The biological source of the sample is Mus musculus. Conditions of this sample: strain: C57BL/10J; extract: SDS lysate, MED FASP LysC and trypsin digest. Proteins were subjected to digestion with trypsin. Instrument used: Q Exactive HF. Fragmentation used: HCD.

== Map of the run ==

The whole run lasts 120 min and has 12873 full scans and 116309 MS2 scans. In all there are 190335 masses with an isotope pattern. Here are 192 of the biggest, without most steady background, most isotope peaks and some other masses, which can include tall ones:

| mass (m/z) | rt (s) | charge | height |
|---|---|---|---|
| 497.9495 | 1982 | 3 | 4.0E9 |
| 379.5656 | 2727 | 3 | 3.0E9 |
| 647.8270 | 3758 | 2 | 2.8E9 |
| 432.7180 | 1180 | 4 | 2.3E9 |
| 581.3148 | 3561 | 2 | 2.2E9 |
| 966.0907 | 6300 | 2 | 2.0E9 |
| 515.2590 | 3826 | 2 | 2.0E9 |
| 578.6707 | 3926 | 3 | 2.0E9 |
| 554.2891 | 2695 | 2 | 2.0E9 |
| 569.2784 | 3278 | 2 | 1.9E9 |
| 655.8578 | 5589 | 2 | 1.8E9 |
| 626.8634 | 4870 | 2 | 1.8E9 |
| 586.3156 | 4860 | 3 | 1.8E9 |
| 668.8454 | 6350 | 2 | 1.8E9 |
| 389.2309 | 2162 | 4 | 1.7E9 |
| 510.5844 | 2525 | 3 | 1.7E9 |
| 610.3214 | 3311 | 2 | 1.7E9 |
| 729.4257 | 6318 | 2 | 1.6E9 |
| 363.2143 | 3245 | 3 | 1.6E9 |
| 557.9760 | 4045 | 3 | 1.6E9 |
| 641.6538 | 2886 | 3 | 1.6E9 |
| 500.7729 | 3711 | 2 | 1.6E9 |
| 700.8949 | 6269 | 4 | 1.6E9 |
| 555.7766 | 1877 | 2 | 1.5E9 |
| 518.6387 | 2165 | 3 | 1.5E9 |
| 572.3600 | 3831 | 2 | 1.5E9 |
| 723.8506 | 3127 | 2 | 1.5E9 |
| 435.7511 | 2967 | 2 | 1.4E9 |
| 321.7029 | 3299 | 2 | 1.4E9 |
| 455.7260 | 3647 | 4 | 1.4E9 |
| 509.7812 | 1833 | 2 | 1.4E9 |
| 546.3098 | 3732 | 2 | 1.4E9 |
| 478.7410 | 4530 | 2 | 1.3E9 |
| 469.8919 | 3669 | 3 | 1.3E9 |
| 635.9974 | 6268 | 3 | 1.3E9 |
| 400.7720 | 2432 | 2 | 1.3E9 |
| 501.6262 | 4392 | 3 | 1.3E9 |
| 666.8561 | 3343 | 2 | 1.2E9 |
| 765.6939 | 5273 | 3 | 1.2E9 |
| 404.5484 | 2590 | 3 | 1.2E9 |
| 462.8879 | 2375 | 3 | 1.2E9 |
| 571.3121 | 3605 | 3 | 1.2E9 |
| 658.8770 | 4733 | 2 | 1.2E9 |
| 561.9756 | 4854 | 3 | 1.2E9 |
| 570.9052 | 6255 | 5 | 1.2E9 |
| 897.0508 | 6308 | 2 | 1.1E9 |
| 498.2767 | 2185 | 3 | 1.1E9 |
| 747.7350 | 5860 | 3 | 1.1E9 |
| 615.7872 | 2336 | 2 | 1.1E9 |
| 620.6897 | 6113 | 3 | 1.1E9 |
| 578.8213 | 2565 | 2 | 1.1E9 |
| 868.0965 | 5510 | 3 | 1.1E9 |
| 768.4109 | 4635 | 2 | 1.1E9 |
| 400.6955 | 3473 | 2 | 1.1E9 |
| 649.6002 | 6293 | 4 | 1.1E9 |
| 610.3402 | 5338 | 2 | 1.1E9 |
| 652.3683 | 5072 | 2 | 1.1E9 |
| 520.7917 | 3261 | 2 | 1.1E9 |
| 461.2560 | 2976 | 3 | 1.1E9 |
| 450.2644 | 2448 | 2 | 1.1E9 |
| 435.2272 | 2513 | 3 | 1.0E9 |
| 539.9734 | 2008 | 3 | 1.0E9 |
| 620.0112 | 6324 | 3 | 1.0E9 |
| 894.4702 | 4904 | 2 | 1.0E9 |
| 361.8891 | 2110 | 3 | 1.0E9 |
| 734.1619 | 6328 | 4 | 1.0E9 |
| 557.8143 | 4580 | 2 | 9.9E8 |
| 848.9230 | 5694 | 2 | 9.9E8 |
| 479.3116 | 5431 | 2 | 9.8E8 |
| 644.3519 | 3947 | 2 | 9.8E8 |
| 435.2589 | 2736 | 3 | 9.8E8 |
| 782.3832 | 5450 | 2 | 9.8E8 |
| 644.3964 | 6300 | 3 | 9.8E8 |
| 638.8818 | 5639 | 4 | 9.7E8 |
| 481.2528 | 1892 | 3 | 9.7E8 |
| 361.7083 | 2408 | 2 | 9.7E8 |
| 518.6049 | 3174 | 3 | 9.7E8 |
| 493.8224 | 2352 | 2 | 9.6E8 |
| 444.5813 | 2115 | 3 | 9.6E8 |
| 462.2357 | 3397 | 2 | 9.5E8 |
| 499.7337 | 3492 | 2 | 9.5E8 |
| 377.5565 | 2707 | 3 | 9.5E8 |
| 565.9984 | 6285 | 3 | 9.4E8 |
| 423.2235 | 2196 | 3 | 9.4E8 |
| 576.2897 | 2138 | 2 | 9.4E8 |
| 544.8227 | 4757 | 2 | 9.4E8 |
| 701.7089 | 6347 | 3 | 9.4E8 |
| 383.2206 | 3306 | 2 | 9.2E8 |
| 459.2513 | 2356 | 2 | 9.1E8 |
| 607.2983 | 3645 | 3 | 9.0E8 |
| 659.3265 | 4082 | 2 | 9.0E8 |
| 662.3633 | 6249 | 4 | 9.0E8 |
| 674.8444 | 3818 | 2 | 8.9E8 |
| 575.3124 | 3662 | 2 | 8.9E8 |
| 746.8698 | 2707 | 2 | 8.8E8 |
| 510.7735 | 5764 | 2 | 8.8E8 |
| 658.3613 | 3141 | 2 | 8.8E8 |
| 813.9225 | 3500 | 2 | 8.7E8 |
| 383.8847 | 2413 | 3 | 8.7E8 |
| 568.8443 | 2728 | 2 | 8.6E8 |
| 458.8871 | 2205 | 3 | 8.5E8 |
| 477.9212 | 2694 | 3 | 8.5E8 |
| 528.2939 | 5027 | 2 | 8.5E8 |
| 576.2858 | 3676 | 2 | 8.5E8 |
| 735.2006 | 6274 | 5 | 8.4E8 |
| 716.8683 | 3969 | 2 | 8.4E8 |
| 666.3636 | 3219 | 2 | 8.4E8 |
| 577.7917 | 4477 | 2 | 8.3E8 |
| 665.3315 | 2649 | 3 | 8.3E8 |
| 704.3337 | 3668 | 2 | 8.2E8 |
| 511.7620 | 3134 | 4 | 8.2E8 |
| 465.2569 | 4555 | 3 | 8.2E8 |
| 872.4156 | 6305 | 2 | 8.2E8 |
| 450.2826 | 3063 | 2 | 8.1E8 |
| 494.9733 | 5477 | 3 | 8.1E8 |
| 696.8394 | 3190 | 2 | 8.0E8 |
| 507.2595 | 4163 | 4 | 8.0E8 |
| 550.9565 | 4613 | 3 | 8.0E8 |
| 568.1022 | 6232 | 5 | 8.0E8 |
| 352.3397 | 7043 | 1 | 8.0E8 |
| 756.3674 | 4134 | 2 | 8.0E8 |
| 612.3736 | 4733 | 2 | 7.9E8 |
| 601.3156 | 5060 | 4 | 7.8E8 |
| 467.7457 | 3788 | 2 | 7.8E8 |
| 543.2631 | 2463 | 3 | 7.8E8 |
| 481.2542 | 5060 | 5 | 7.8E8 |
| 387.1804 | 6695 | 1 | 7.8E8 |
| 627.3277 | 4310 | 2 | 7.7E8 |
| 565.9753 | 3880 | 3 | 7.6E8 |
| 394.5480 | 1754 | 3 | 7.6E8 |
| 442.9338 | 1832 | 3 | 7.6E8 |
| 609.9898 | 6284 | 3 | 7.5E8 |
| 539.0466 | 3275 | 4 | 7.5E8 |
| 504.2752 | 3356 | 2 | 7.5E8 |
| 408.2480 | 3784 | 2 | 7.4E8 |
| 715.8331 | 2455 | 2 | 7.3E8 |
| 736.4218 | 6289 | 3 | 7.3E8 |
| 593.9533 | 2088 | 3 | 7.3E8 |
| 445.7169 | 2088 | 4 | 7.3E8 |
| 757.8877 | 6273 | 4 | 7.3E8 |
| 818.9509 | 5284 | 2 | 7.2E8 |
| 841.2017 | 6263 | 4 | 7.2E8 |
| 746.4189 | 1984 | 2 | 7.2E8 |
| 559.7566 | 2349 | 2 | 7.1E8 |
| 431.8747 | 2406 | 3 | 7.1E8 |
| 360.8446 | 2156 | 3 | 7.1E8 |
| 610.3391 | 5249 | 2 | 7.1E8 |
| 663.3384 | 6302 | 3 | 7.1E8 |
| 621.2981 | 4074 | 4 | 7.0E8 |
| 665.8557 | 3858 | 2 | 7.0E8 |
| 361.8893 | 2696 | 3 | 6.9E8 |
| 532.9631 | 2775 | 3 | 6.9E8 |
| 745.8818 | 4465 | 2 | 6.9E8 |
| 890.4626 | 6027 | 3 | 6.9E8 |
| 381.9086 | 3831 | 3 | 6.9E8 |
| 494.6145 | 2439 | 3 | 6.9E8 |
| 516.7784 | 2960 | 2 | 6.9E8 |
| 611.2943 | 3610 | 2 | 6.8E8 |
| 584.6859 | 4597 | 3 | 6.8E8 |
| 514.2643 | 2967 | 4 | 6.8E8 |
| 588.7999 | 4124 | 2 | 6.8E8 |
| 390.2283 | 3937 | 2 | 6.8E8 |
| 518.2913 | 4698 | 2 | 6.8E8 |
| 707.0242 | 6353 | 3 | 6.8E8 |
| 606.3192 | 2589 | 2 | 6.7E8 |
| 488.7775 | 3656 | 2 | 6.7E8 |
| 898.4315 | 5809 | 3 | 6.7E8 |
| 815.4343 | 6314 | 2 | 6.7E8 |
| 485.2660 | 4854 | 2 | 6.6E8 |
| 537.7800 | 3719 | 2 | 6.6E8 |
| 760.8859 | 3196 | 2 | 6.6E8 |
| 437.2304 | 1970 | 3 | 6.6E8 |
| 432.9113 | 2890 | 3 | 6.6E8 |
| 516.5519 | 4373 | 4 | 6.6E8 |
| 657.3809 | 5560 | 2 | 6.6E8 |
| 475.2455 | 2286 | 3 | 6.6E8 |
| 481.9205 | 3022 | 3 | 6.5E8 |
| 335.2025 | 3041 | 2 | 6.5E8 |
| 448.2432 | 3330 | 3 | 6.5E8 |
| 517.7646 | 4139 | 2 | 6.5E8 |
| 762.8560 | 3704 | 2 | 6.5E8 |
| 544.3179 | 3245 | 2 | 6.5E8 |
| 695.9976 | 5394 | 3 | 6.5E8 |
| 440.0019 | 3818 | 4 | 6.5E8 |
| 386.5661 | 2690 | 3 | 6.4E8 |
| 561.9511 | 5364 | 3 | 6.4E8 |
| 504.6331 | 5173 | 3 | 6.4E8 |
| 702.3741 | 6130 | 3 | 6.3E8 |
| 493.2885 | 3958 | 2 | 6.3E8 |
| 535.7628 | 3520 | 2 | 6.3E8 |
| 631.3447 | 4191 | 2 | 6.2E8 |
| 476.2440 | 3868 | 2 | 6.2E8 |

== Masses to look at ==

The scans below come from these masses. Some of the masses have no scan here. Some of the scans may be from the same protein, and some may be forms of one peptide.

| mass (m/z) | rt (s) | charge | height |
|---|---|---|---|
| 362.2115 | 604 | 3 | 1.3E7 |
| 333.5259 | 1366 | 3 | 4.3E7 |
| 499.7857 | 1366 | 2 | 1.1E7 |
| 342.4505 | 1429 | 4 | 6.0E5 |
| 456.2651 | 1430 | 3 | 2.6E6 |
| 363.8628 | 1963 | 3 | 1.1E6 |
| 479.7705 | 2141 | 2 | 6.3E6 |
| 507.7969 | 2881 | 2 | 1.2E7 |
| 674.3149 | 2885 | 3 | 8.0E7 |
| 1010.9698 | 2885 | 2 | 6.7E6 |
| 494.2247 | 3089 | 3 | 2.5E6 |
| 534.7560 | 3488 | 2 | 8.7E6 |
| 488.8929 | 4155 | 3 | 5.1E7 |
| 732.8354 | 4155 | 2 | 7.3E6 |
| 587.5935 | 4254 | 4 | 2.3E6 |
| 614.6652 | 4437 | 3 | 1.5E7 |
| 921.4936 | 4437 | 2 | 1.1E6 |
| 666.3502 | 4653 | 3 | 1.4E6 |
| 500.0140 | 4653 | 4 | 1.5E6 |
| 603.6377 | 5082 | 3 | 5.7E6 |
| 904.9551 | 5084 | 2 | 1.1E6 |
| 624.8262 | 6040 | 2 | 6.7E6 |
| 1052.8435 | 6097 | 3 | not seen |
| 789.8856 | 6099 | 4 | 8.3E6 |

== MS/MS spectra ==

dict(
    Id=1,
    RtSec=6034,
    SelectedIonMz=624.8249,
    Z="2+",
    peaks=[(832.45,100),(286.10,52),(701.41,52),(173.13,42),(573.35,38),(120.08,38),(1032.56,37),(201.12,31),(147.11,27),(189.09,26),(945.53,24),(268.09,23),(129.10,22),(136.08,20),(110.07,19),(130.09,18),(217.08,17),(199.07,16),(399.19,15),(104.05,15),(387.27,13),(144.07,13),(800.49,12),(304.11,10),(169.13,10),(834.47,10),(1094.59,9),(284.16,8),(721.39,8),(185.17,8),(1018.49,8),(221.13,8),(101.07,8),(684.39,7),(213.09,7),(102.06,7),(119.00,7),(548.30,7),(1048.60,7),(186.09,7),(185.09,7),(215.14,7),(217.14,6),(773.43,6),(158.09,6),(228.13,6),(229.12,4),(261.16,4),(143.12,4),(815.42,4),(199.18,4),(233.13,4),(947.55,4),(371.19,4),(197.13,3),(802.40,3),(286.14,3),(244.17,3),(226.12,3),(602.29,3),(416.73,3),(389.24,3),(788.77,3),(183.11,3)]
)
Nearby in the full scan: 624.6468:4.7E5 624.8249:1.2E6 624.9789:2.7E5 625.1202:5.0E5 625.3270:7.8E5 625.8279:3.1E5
Annotated peaks: 387.27 y3+; 573.35 y4+; 701.41 y5+; 832.45 y6+; 416.73 y6++; 945.53 y7+; 1032.56 y8+; 217.08 b2+; 304.11 b3+; 1018.49 b8+; 684.39 y5-NH3+; 815.42 y6-NH3+; 199.07 b2-H2O+; 286.10 b3-H2O+; 399.19 b4-H2O+; 189.09 a2+; 173.13 SI-CO internal; 183.11 SI-H2O internal; 201.12 SI internal; 602.29 MQWR internal; 101.07 imm Q; 104.05 imm M
Match: DTSIMQWRVI
Assignment confidence: secure

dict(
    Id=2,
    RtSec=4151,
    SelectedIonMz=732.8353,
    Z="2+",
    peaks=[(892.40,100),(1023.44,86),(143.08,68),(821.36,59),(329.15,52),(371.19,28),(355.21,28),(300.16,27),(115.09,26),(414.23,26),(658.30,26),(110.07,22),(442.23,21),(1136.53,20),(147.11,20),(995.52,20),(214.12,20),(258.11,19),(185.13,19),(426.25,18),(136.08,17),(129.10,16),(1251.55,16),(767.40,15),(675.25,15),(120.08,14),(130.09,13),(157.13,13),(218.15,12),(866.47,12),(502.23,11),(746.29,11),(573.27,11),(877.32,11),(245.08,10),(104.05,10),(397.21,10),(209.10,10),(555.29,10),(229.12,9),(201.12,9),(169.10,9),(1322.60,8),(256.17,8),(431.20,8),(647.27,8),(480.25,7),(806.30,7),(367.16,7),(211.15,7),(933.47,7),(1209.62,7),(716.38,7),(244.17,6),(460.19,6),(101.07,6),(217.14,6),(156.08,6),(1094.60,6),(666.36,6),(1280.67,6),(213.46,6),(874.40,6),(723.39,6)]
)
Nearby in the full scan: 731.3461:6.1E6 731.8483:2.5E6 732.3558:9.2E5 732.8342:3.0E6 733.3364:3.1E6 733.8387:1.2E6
Annotated peaks: 147.11 y1+; 218.15 y2+; 355.21 y3+; 426.25 y4+; 555.29 y5+; 658.30 y6+; 821.36 y7+; 892.40 y8+; 1023.44 y9+; 1136.53 y10+; 1251.55 y11+; 143.08 b2+; 214.12 b3+; 329.15 b4+; 442.23 b5+; 573.27 b6+; 129.10 y1-H2O+; 130.09 y1-NH3+; 201.12 y2-NH3+; 115.09 a2+; 414.23 a5+; 209.10 AH internal; 229.12 DL internal; 258.11 AAD internal; 300.16 ADL internal; 371.19 AADL internal; 431.20 ADLM internal; 104.05 imm M; 110.07 imm H; 136.08 imm Y
Match: AAADLMAYCEAHAK
Assignment confidence: secure

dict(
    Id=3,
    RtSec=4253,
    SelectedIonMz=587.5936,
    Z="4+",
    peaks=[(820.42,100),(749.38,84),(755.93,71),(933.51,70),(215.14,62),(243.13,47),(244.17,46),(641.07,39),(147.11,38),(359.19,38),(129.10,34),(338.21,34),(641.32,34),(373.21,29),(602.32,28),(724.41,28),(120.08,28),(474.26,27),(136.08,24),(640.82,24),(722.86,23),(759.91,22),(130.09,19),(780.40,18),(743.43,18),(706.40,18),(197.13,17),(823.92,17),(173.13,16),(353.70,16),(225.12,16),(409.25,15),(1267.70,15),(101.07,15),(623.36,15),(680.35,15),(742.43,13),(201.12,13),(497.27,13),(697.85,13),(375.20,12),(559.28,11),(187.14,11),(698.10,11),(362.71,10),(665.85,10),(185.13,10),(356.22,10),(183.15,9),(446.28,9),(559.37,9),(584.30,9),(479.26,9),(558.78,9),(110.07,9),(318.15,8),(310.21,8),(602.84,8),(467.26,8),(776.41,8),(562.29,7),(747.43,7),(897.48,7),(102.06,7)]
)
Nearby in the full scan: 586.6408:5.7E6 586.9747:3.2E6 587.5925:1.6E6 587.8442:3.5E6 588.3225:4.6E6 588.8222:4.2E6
Annotated peaks: 147.11 y1+; 244.17 y2+; 755.93 y14++; 623.36 b6+; 724.41 b7+; 362.71 b7++; 129.10 y1-H2O+; 130.09 y1-NH3+; 706.40 b7-H2O+; 353.70 b7-H2O++; 101.07 imm Q
Match: ARPLGQTLPLRTTVNN[Deamidated]GTVLPK
Assignment confidence: uncertain
Next best: ARPLGQTLPLRTTVN[Deamidated]NGTVLPK (outside chance)

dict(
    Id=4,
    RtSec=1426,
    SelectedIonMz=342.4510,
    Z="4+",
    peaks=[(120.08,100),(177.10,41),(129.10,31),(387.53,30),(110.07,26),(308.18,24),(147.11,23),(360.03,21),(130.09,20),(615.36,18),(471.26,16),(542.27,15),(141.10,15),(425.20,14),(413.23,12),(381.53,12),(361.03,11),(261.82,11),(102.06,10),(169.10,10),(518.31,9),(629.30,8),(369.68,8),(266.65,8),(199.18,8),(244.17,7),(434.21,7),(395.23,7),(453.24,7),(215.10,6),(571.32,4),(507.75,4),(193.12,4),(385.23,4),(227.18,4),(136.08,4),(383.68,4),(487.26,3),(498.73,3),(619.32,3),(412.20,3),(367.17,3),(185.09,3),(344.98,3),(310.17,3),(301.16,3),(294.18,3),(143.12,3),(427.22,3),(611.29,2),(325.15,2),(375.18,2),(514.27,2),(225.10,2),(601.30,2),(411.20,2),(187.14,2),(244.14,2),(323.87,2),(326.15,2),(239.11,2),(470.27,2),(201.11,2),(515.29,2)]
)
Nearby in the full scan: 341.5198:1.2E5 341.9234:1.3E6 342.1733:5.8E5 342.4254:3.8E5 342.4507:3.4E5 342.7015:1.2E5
Annotated peaks: 147.11 y1+; 518.31 y5+; 615.36 y6+; 308.18 y6++; 261.82 y8+++; 571.32 y12++; 471.26 b5+; 129.10 y1-H2O+; 130.09 y1-NH3+; 453.24 b5-H2O+
Match: KPSASLPAPSGARK
Assignment confidence: probable

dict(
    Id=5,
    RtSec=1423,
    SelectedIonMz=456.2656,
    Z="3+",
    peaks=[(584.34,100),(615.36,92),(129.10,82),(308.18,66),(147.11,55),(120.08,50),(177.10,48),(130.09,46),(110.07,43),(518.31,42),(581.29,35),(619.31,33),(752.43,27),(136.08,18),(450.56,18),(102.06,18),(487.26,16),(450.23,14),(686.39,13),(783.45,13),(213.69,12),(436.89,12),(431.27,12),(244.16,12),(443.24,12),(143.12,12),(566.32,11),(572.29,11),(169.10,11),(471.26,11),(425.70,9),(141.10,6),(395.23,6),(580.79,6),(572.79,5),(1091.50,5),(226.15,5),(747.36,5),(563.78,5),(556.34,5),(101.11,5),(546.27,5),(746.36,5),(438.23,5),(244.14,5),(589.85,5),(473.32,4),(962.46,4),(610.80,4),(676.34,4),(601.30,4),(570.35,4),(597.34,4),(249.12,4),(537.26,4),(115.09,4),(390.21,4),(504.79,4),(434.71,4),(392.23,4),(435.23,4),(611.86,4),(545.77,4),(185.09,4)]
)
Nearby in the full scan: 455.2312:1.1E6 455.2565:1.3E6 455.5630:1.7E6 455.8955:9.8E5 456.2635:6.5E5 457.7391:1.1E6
The same neutral mass as scan 4, in a different charge state and at about the same time. Recurring here: that scan's b5+, y1+, y5+, y6+ and y6++.
Annotated peaks: 147.11 y1+; 431.27 y4+; 518.31 y5+; 615.36 y6+; 308.18 y6++; 686.39 y7+; 783.45 y8+; 392.23 y8++; 226.15 b2+; 471.26 b5+; 584.34 b6+; 752.43 b8+; 129.10 y1-H2O+; 130.09 y1-NH3+; 597.34 y6-H2O+; 101.11 a1+; 556.34 a6+; 141.10 PA-CO internal; 169.10 PA internal; 185.09 PS internal
Match: KPSASLPAPSGARK
Assignment confidence: secure

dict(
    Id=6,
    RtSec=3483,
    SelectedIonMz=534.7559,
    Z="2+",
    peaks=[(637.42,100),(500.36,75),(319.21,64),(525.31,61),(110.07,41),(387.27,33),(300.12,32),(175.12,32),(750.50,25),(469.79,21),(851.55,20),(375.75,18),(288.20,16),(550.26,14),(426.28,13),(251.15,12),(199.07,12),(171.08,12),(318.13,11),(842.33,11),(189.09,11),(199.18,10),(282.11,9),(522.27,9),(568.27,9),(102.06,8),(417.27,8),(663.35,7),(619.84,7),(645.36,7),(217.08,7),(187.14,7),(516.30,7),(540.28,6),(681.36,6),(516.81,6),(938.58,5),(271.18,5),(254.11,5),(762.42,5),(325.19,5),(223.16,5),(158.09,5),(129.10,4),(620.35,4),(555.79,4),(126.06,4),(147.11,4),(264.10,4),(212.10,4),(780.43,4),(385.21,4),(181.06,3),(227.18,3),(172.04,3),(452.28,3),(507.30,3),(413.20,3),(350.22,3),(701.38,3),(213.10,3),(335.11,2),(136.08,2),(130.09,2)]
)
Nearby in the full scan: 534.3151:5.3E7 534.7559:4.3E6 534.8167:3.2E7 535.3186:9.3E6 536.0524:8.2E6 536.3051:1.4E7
Annotated peaks: 147.11 y1+; 842.33 y8+; 227.18 b2+; 129.10 y1-H2O+; 130.09 y1-NH3+; 199.18 a2+
Match: LLCTGDDFGK
Assignment confidence: uncertain

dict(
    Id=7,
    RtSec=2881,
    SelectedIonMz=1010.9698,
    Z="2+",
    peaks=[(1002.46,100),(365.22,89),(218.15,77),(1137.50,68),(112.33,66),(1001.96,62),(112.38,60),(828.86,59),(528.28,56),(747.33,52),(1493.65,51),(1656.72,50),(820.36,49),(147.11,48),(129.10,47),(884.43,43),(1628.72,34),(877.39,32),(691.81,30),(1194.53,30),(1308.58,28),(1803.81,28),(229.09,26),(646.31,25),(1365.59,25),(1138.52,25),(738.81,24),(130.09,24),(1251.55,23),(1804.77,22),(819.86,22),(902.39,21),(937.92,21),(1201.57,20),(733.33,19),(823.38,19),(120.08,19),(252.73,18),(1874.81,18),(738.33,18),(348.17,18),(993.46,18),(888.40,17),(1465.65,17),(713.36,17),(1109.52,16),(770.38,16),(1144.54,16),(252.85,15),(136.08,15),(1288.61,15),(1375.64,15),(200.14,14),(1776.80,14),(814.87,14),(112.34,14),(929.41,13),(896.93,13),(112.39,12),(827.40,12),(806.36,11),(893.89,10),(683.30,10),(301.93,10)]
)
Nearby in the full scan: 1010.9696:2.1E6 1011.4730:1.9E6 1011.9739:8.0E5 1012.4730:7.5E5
Annotated peaks: 147.11 y1+; 218.15 y2+; 365.22 y3+; 528.28 y4+; 713.36 y6+; 770.38 y7+; 827.40 y8+; 884.43 y9+; 1144.54 y11+; 1201.57 y12+; 1288.61 y13+; 1375.64 y14+; 823.38 y17++; 896.93 y18++; 229.09 b3+; 646.31 b7+; 733.33 b8+; 820.36 b9+; 877.39 b10+; 1137.50 b12+; 1194.53 b13+; 1251.55 b14+; 1308.58 b15+; 1365.59 b16+; 683.30 b16++; 1493.65 b17+; 747.33 b17++; 1656.72 b18+; 828.86 b18++; 1803.81 b19+; 902.39 b19++; 1874.81 b20+; 937.92 b20++; 129.10 y1-H2O+; 130.09 y1-NH3+; 200.14 y2-H2O+; 1628.72 y17-NH3+; 814.87 y17-NH3++; 888.40 y18-NH3++; 738.33 b17-H2O++; 738.81 b17-NH3++; 819.86 b18-H2O++; 893.89 b19-NH3++; 929.41 b20-NH3++; 1109.52 a12+; 1001.96 parent-H2O++; 1002.46 parent-NH3++; 120.08 imm F; 136.08 imm Y
Match: GGNFGGRSSGPYGGGGQYFAK
Assignment confidence: secure

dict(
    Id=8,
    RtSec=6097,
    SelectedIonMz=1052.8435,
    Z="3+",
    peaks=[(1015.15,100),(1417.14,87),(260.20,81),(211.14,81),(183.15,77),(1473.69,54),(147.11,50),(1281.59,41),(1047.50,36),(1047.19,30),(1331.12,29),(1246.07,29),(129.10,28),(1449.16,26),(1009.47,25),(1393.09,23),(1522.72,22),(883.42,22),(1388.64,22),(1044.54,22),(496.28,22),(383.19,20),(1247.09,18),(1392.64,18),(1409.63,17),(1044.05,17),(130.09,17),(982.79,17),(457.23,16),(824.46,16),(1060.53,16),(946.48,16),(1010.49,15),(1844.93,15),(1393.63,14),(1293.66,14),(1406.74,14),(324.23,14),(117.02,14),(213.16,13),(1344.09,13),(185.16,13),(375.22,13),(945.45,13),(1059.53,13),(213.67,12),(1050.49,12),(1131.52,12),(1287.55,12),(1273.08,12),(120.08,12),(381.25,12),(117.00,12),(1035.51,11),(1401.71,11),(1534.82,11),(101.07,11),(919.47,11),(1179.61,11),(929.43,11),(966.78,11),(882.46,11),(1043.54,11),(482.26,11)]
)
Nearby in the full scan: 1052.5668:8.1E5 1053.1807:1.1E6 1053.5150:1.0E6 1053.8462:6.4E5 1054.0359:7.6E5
Annotated peaks: 147.11 y1+; 260.20 y2+; 375.22 y3+; 883.42 y15++; 1131.52 y19++; 1246.07 y21++; 1281.59 y22++; 1331.12 y23++; 1388.64 y24++; 1417.14 y25++; 1473.69 y26++; 982.79 y26+++; 1015.15 y27+++; 211.14 b2+; 324.23 b3+; 381.25 b4+; 496.28 b5+; 1449.16 b26++; 129.10 y1-H2O+; 130.09 y1-NH3+; 1273.08 y22-NH3++; 183.15 a2+; 383.19 PIGD internal; 482.26 PIGDV internal; 101.07 imm Q; 120.08 imm F
Match: LPIGDVATQYFADRDMFCAGRVPEEDLK
Assignment confidence: probable

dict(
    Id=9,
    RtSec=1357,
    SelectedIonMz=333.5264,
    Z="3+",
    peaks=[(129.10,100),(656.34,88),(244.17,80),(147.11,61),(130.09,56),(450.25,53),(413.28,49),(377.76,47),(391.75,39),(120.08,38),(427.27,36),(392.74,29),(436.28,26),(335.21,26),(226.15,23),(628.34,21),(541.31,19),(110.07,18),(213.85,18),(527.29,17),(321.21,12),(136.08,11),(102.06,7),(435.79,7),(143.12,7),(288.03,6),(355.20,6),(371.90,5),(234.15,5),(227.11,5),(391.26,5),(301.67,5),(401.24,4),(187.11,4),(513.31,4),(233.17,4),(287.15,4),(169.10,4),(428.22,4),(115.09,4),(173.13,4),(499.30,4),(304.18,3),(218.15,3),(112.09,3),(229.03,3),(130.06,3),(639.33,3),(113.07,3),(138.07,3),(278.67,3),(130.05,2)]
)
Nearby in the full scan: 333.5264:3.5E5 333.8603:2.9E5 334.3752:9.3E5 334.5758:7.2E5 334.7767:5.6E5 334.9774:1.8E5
Annotated peaks: 147.11 y1+; 244.17 y2+; 187.11 y3++; 392.74 y7++; 450.25 y8++; 428.22 b4+; 527.29 b5+; 129.10 y1-H2O+; 130.09 y1-NH3+; 226.15 y2-H2O+; 355.20 y3-H2O+; 499.30 a5+; 102.06 imm E; 112.09 imm R-NH3
Match: VDGRVVEPK
Assignment confidence: secure

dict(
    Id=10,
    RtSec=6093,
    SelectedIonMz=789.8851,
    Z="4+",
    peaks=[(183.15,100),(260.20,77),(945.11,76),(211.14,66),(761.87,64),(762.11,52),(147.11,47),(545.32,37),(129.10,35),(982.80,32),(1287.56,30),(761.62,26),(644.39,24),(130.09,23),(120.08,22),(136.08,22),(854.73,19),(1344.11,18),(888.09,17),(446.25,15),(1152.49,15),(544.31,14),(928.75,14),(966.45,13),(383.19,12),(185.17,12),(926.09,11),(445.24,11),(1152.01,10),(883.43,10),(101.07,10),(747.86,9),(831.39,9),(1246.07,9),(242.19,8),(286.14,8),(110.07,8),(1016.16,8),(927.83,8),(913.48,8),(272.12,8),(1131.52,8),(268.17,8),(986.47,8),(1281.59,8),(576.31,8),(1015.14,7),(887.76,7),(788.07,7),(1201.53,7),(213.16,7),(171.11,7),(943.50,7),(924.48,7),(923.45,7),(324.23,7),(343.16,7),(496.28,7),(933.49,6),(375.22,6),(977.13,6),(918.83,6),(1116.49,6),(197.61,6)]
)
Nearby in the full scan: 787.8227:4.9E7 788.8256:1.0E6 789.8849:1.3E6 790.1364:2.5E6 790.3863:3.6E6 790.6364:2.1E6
The same neutral mass as scan 8, at another charge and at about the same time. Shared peaks include scan 8's y1+, y2+, y15++, y19++, y21++, y22++, y26+++ and y27+++.
Annotated peaks: 147.11 y1+; 260.20 y2+; 747.86 y13++; 883.43 y15++; 1131.52 y19++; 1246.07 y21++; 1281.59 y22++; 854.73 y22+++; 887.76 y23+++; 926.09 y24+++; 945.11 y25+++; 982.80 y26+++; 1015.14 y27+++; 211.14 b2+; 324.23 b3+; 496.28 b5+; 966.45 b26+++; 129.10 y1-H2O+; 130.09 y1-NH3+; 242.19 y2-H2O+; 183.15 a2+; 171.11 IG internal; 268.17 PIG internal; 272.12 GDV internal; 286.14 IGD internal; 343.16 GDVA internal; 383.19 PIGD internal; 101.07 imm Q; 120.08 imm F; 136.08 imm Y; 888.09 y23+++ iso1
Match: LPIGDVATQYFADRDMFCAGRVPEEDLK
Assignment confidence: probable

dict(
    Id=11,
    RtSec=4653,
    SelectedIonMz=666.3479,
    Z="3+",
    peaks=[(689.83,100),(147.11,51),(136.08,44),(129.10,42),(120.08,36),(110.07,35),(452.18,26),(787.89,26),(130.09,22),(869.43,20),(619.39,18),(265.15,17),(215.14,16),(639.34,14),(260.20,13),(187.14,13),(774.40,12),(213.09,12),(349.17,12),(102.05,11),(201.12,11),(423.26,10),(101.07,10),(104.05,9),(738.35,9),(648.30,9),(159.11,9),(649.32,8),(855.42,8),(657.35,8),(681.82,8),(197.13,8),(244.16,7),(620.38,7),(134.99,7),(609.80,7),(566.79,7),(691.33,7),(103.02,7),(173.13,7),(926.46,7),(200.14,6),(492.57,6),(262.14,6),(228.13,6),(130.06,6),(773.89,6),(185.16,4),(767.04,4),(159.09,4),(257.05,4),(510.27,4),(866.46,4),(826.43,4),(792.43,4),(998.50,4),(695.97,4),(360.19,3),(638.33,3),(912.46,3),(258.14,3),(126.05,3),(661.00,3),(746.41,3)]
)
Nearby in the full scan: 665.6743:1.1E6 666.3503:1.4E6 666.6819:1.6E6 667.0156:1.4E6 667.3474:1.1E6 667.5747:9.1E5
Annotated peaks: 147.11 y1+; 260.20 y2+; 423.26 y3+; 619.39 y5+; 265.15 b4++; 566.79 b10++; 689.83 b12++; 738.35 b13++; 787.89 b14++; 869.43 b15++; 129.10 y1-H2O+; 130.09 y1-NH3+; 912.46 y16-NH3++; 187.14 LT-CO internal; 197.13 PV internal; 215.14 LT internal; 360.19 PVY internal; 104.05 imm M; 120.08 imm F; 136.08 imm Y
Match: RRTDLTGAFNMDPVYLK
Assignment confidence: probable

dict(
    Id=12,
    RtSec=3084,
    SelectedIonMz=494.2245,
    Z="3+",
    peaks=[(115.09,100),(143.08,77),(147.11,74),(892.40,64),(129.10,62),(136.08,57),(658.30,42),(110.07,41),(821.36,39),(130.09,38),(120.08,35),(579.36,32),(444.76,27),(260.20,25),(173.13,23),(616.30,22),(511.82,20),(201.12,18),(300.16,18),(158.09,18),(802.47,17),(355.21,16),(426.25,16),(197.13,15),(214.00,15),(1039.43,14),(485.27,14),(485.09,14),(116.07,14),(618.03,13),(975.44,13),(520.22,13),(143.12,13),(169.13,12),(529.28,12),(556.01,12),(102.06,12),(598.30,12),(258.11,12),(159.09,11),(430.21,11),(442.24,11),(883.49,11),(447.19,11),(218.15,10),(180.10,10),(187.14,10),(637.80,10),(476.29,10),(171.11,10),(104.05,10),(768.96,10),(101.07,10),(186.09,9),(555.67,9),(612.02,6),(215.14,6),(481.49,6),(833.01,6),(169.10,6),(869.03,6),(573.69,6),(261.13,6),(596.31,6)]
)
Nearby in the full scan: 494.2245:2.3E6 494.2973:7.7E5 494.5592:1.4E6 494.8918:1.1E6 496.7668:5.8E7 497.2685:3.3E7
Against scan 2, the neutral mass is about 16.00 Da heavier. Recurring here: that scan's b2+, y1+, y2+, y3+, y4+, y6+, y7+ and y8+. Shifted by that mass: scan 2's y9+ to 1039.43.
Annotated peaks: 147.11 y1+; 218.15 y2+; 355.21 y3+; 426.25 y4+; 658.30 y6+; 821.36 y7+; 892.40 y8+; 1039.43 y9+; 520.22 y9++; 143.08 b2+; 129.10 y1-H2O+; 130.09 y1-NH3+; 201.12 y2-NH3+; 975.44 y9-CH4SO+; 115.09 a2+; 258.11 AAD internal; 261.13 LM[Oxidation] internal; 300.16 ADL internal; 447.19 ADLM[Oxidation] internal; 102.06 imm E; 104.05 imm M; 110.07 imm H; 136.08 imm Y
Match: AAADLM[Oxidation]AYCEAHAK
Assignment confidence: secure

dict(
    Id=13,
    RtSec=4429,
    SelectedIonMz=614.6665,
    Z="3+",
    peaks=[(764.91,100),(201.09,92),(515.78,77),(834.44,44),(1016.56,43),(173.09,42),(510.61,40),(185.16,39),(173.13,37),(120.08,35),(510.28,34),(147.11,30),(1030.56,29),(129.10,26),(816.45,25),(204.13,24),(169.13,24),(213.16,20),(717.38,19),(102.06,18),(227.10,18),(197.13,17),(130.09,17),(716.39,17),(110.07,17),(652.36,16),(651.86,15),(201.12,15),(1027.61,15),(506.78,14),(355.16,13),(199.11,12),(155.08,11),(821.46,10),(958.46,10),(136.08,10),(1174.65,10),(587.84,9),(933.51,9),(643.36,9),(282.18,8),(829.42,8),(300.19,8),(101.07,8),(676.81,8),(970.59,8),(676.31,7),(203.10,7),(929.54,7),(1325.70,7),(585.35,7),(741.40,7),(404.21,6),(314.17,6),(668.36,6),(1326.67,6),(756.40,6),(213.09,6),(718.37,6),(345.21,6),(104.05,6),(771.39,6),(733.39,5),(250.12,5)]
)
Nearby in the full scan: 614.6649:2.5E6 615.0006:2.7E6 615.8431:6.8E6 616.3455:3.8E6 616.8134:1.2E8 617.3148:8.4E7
Annotated peaks: 147.11 y1+; 204.13 y2+; 404.21 y4+; 970.59 y9+; 1027.61 y10+; 1174.65 y11+; 587.84 y11++; 651.86 y12++; 716.39 y13++; 764.91 y14++; 510.28 y14+++; 821.46 y15++; 201.09 b2+; 314.17 b3+; 129.10 y1-H2O+; 130.09 y1-NH3+; 643.36 y12-NH3++; 756.40 y14-NH3++; 173.09 a2+; 355.16 PEQ internal; 101.07 imm Q; 102.06 imm E; 120.08 imm F; 510.61 y14+++ iso1; 652.36 y12++ iso1
Match: AEIPEQFGPIRTVAEGK
Assignment confidence: secure
Probable co-eluting peptide: LVSIVAEQLEK/2 at m/z 614.86, with 213.16 b2+; 300.19 b3+; 717.38 y6+; 816.45 y7+; 1016.56 y9+

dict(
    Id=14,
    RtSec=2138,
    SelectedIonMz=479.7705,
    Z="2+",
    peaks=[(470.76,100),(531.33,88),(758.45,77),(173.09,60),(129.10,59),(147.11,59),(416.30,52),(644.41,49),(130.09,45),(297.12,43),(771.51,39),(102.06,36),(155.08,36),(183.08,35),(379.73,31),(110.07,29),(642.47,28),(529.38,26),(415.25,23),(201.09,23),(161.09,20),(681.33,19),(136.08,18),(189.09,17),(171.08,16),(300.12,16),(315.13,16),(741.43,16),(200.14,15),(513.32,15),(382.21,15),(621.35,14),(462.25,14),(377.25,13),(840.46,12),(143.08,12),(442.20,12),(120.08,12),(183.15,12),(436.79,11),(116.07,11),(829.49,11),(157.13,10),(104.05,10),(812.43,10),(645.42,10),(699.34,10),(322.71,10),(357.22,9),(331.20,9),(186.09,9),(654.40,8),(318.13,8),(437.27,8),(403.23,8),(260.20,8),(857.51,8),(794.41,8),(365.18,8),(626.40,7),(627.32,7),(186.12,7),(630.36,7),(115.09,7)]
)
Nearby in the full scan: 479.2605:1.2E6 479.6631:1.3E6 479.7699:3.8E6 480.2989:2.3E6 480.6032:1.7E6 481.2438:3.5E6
Annotated peaks: 147.11 y1+; 260.20 y2+; 416.30 y3+; 531.33 y4+; 644.41 y5+; 322.71 y5++; 758.45 y6+; 379.73 y6++; 829.49 y7+; 415.25 y7++; 201.09 b2+; 315.13 b3+; 699.34 b6+; 812.43 b7+; 129.10 y1-H2O+; 130.09 y1-NH3+; 513.32 y4-H2O+; 626.40 y5-H2O+; 741.43 y6-NH3+; 183.08 b2-H2O+; 297.12 b3-H2O+; 681.33 b6-H2O+; 794.41 b7-H2O+; 102.06 a1+; 173.09 a2+; 470.76 parent-H2O++; 186.09 AN internal
Match: EANIDRIK
Assignment confidence: secure

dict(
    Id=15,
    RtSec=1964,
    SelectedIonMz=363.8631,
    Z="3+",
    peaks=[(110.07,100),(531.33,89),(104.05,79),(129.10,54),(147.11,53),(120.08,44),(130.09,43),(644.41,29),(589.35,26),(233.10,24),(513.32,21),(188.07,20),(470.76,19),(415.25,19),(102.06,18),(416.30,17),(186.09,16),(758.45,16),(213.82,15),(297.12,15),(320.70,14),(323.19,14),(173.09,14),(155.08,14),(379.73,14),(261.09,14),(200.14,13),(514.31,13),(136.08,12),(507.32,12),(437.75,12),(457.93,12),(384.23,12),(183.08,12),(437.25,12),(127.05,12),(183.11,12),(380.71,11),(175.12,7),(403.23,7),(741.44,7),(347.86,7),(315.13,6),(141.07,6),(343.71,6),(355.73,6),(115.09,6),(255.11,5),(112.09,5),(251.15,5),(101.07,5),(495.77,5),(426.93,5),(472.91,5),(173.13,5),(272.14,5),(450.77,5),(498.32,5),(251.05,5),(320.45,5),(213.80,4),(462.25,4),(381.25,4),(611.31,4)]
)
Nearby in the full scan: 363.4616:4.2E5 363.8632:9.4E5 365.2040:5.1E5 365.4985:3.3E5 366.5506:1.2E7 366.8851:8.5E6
Relative to scan 14, the neutral mass is about 131.04 Da heavier. The peaks in common include scan 14's y1+, y3+, y4+, y5+, y6+, y6++ and y7++.
Annotated peaks: 147.11 y1+; 416.30 y3+; 531.33 y4+; 644.41 y5+; 758.45 y6+; 379.73 y6++; 415.25 y7++; 261.09 b2+; 129.10 y1-H2O+; 130.09 y1-NH3+; 200.14 y3-NH3++; 513.32 y4-H2O+; 470.76 y8-H2O++; 233.10 a2+; 186.09 AN internal; 272.14 DR internal; 297.12 EAN-H2O internal; 315.13 EAN internal; 102.06 imm E; 104.05 imm M; 112.09 imm R-NH3
Match: MEANIDRIK
Assignment confidence: secure

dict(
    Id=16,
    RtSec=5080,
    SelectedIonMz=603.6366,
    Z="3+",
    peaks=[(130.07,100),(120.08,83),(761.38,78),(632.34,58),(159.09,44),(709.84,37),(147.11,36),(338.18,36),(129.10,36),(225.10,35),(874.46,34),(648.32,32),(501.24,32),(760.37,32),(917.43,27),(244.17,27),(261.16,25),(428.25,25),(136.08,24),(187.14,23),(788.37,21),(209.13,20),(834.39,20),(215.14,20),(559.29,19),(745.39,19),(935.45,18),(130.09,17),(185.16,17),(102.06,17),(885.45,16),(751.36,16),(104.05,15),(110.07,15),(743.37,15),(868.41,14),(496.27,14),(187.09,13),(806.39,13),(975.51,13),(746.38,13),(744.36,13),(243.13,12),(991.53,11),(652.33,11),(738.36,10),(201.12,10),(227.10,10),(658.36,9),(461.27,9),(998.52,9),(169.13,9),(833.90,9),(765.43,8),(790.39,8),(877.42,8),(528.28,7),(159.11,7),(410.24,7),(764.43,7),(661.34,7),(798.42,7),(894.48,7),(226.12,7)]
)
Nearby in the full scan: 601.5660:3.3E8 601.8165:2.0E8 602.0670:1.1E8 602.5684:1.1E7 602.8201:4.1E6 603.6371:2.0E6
Annotated peaks: 147.11 y1+; 261.16 y2+; 461.27 y4+; 632.34 y6+; 761.38 y7+; 874.46 y8+; 975.51 y9+; 225.10 b2+; 338.18 b3+; 501.24 b4+; 648.32 b5+; 834.39 b6+; 935.45 b7+; 129.10 y1-H2O+; 130.09 y1-NH3+; 743.37 y7-H2O+; 744.36 y7-NH3+; 917.43 b7-H2O+; 187.14 TL-CO internal; 201.12 SL internal; 215.14 TL internal; 243.13 LE internal; 102.06 imm E; 110.07 imm H; 120.08 imm F; 136.08 imm Y; 159.09 imm W
Match: SHLYFWTLEGNSLNK
Assignment confidence: secure

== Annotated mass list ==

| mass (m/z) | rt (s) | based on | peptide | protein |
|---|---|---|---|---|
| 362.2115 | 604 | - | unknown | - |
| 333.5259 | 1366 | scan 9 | VDGRVVEPK | Hnrnpa1 (or a close relative) |
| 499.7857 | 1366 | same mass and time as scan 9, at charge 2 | VDGRVVEPK | Hnrnpa1 (or a close relative) |
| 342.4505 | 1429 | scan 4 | KPSASLPAPSGARK | Eml1 |
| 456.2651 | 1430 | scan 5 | KPSASLPAPSGARK | Eml1 |
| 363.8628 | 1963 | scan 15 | MEANIDRIK | Gng2 |
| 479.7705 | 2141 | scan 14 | EANIDRIK | Gng2 |
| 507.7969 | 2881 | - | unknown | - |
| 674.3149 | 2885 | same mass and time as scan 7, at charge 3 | GGNFGGRSSGPYGGGGQYFAK | Hnrnpa1 |
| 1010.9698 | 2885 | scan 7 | GGNFGGRSSGPYGGGGQYFAK | Hnrnpa1 |
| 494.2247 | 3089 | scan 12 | AAADLM[Oxidation]AYCEAHAK | Gng2 |
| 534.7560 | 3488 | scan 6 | LLCTGDDFGK (uncertain) | Eml1, if the peptide is right |
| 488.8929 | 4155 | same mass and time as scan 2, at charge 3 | AAADLMAYCEAHAK | Gng2 |
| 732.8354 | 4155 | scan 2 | AAADLMAYCEAHAK | Gng2 |
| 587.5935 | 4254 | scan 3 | ARPLGQTLPLRTTVNN[Deamidated]GTVLPK (only a guess) | Eml1, if the peptide is right |
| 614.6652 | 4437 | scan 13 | AEIPEQFGPIRTVAEGK | Eml1 |
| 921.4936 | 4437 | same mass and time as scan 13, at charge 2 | AEIPEQFGPIRTVAEGK | Eml1 |
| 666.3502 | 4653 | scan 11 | RRTDLTGAFNMDPVYLK | Ddc |
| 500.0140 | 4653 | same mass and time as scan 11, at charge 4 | RRTDLTGAFNMDPVYLK | Ddc |
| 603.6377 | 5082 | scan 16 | SHLYFWTLEGNSLNK | Eml1 |
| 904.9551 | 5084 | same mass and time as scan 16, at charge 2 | SHLYFWTLEGNSLNK | Eml1 |
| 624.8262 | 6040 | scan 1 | DTSIMQWRVI | Eml1 |
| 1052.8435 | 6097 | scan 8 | LPIGDVATQYFADRDMFCAGRVPEEDLK | Cct7 |
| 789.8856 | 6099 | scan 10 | LPIGDVATQYFADRDMFCAGRVPEEDLK | Cct7 |

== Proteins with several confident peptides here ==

- Scans 1, 4, 5, 13 and 16: 4 peptides of Echinoderm microtubule-associated protein-like 1 (Eml1, Q05BC3). These scans cover residues 106-119, 392-406, 496-512 and 805-814 of its 814 residues. Scans 3 and 6 may belong here too.
- Scans 2, 12, 14 and 15: 3 peptides of Guanine nucleotide-binding protein G(I)/G(S)/G(O) subunit gamma-2 (Gng2, P63213). These scans cover residues 21-29 and 33-46 of its 71 residues.
- Scans 7 and 9: 2 peptides of Heterogeneous nuclear ribonucleoprotein A1 (Hnrnpa1, P49312). These scans cover residues 79-87 and 278-298 of its 320 residues. 1 of the peptides could also come from a close relative.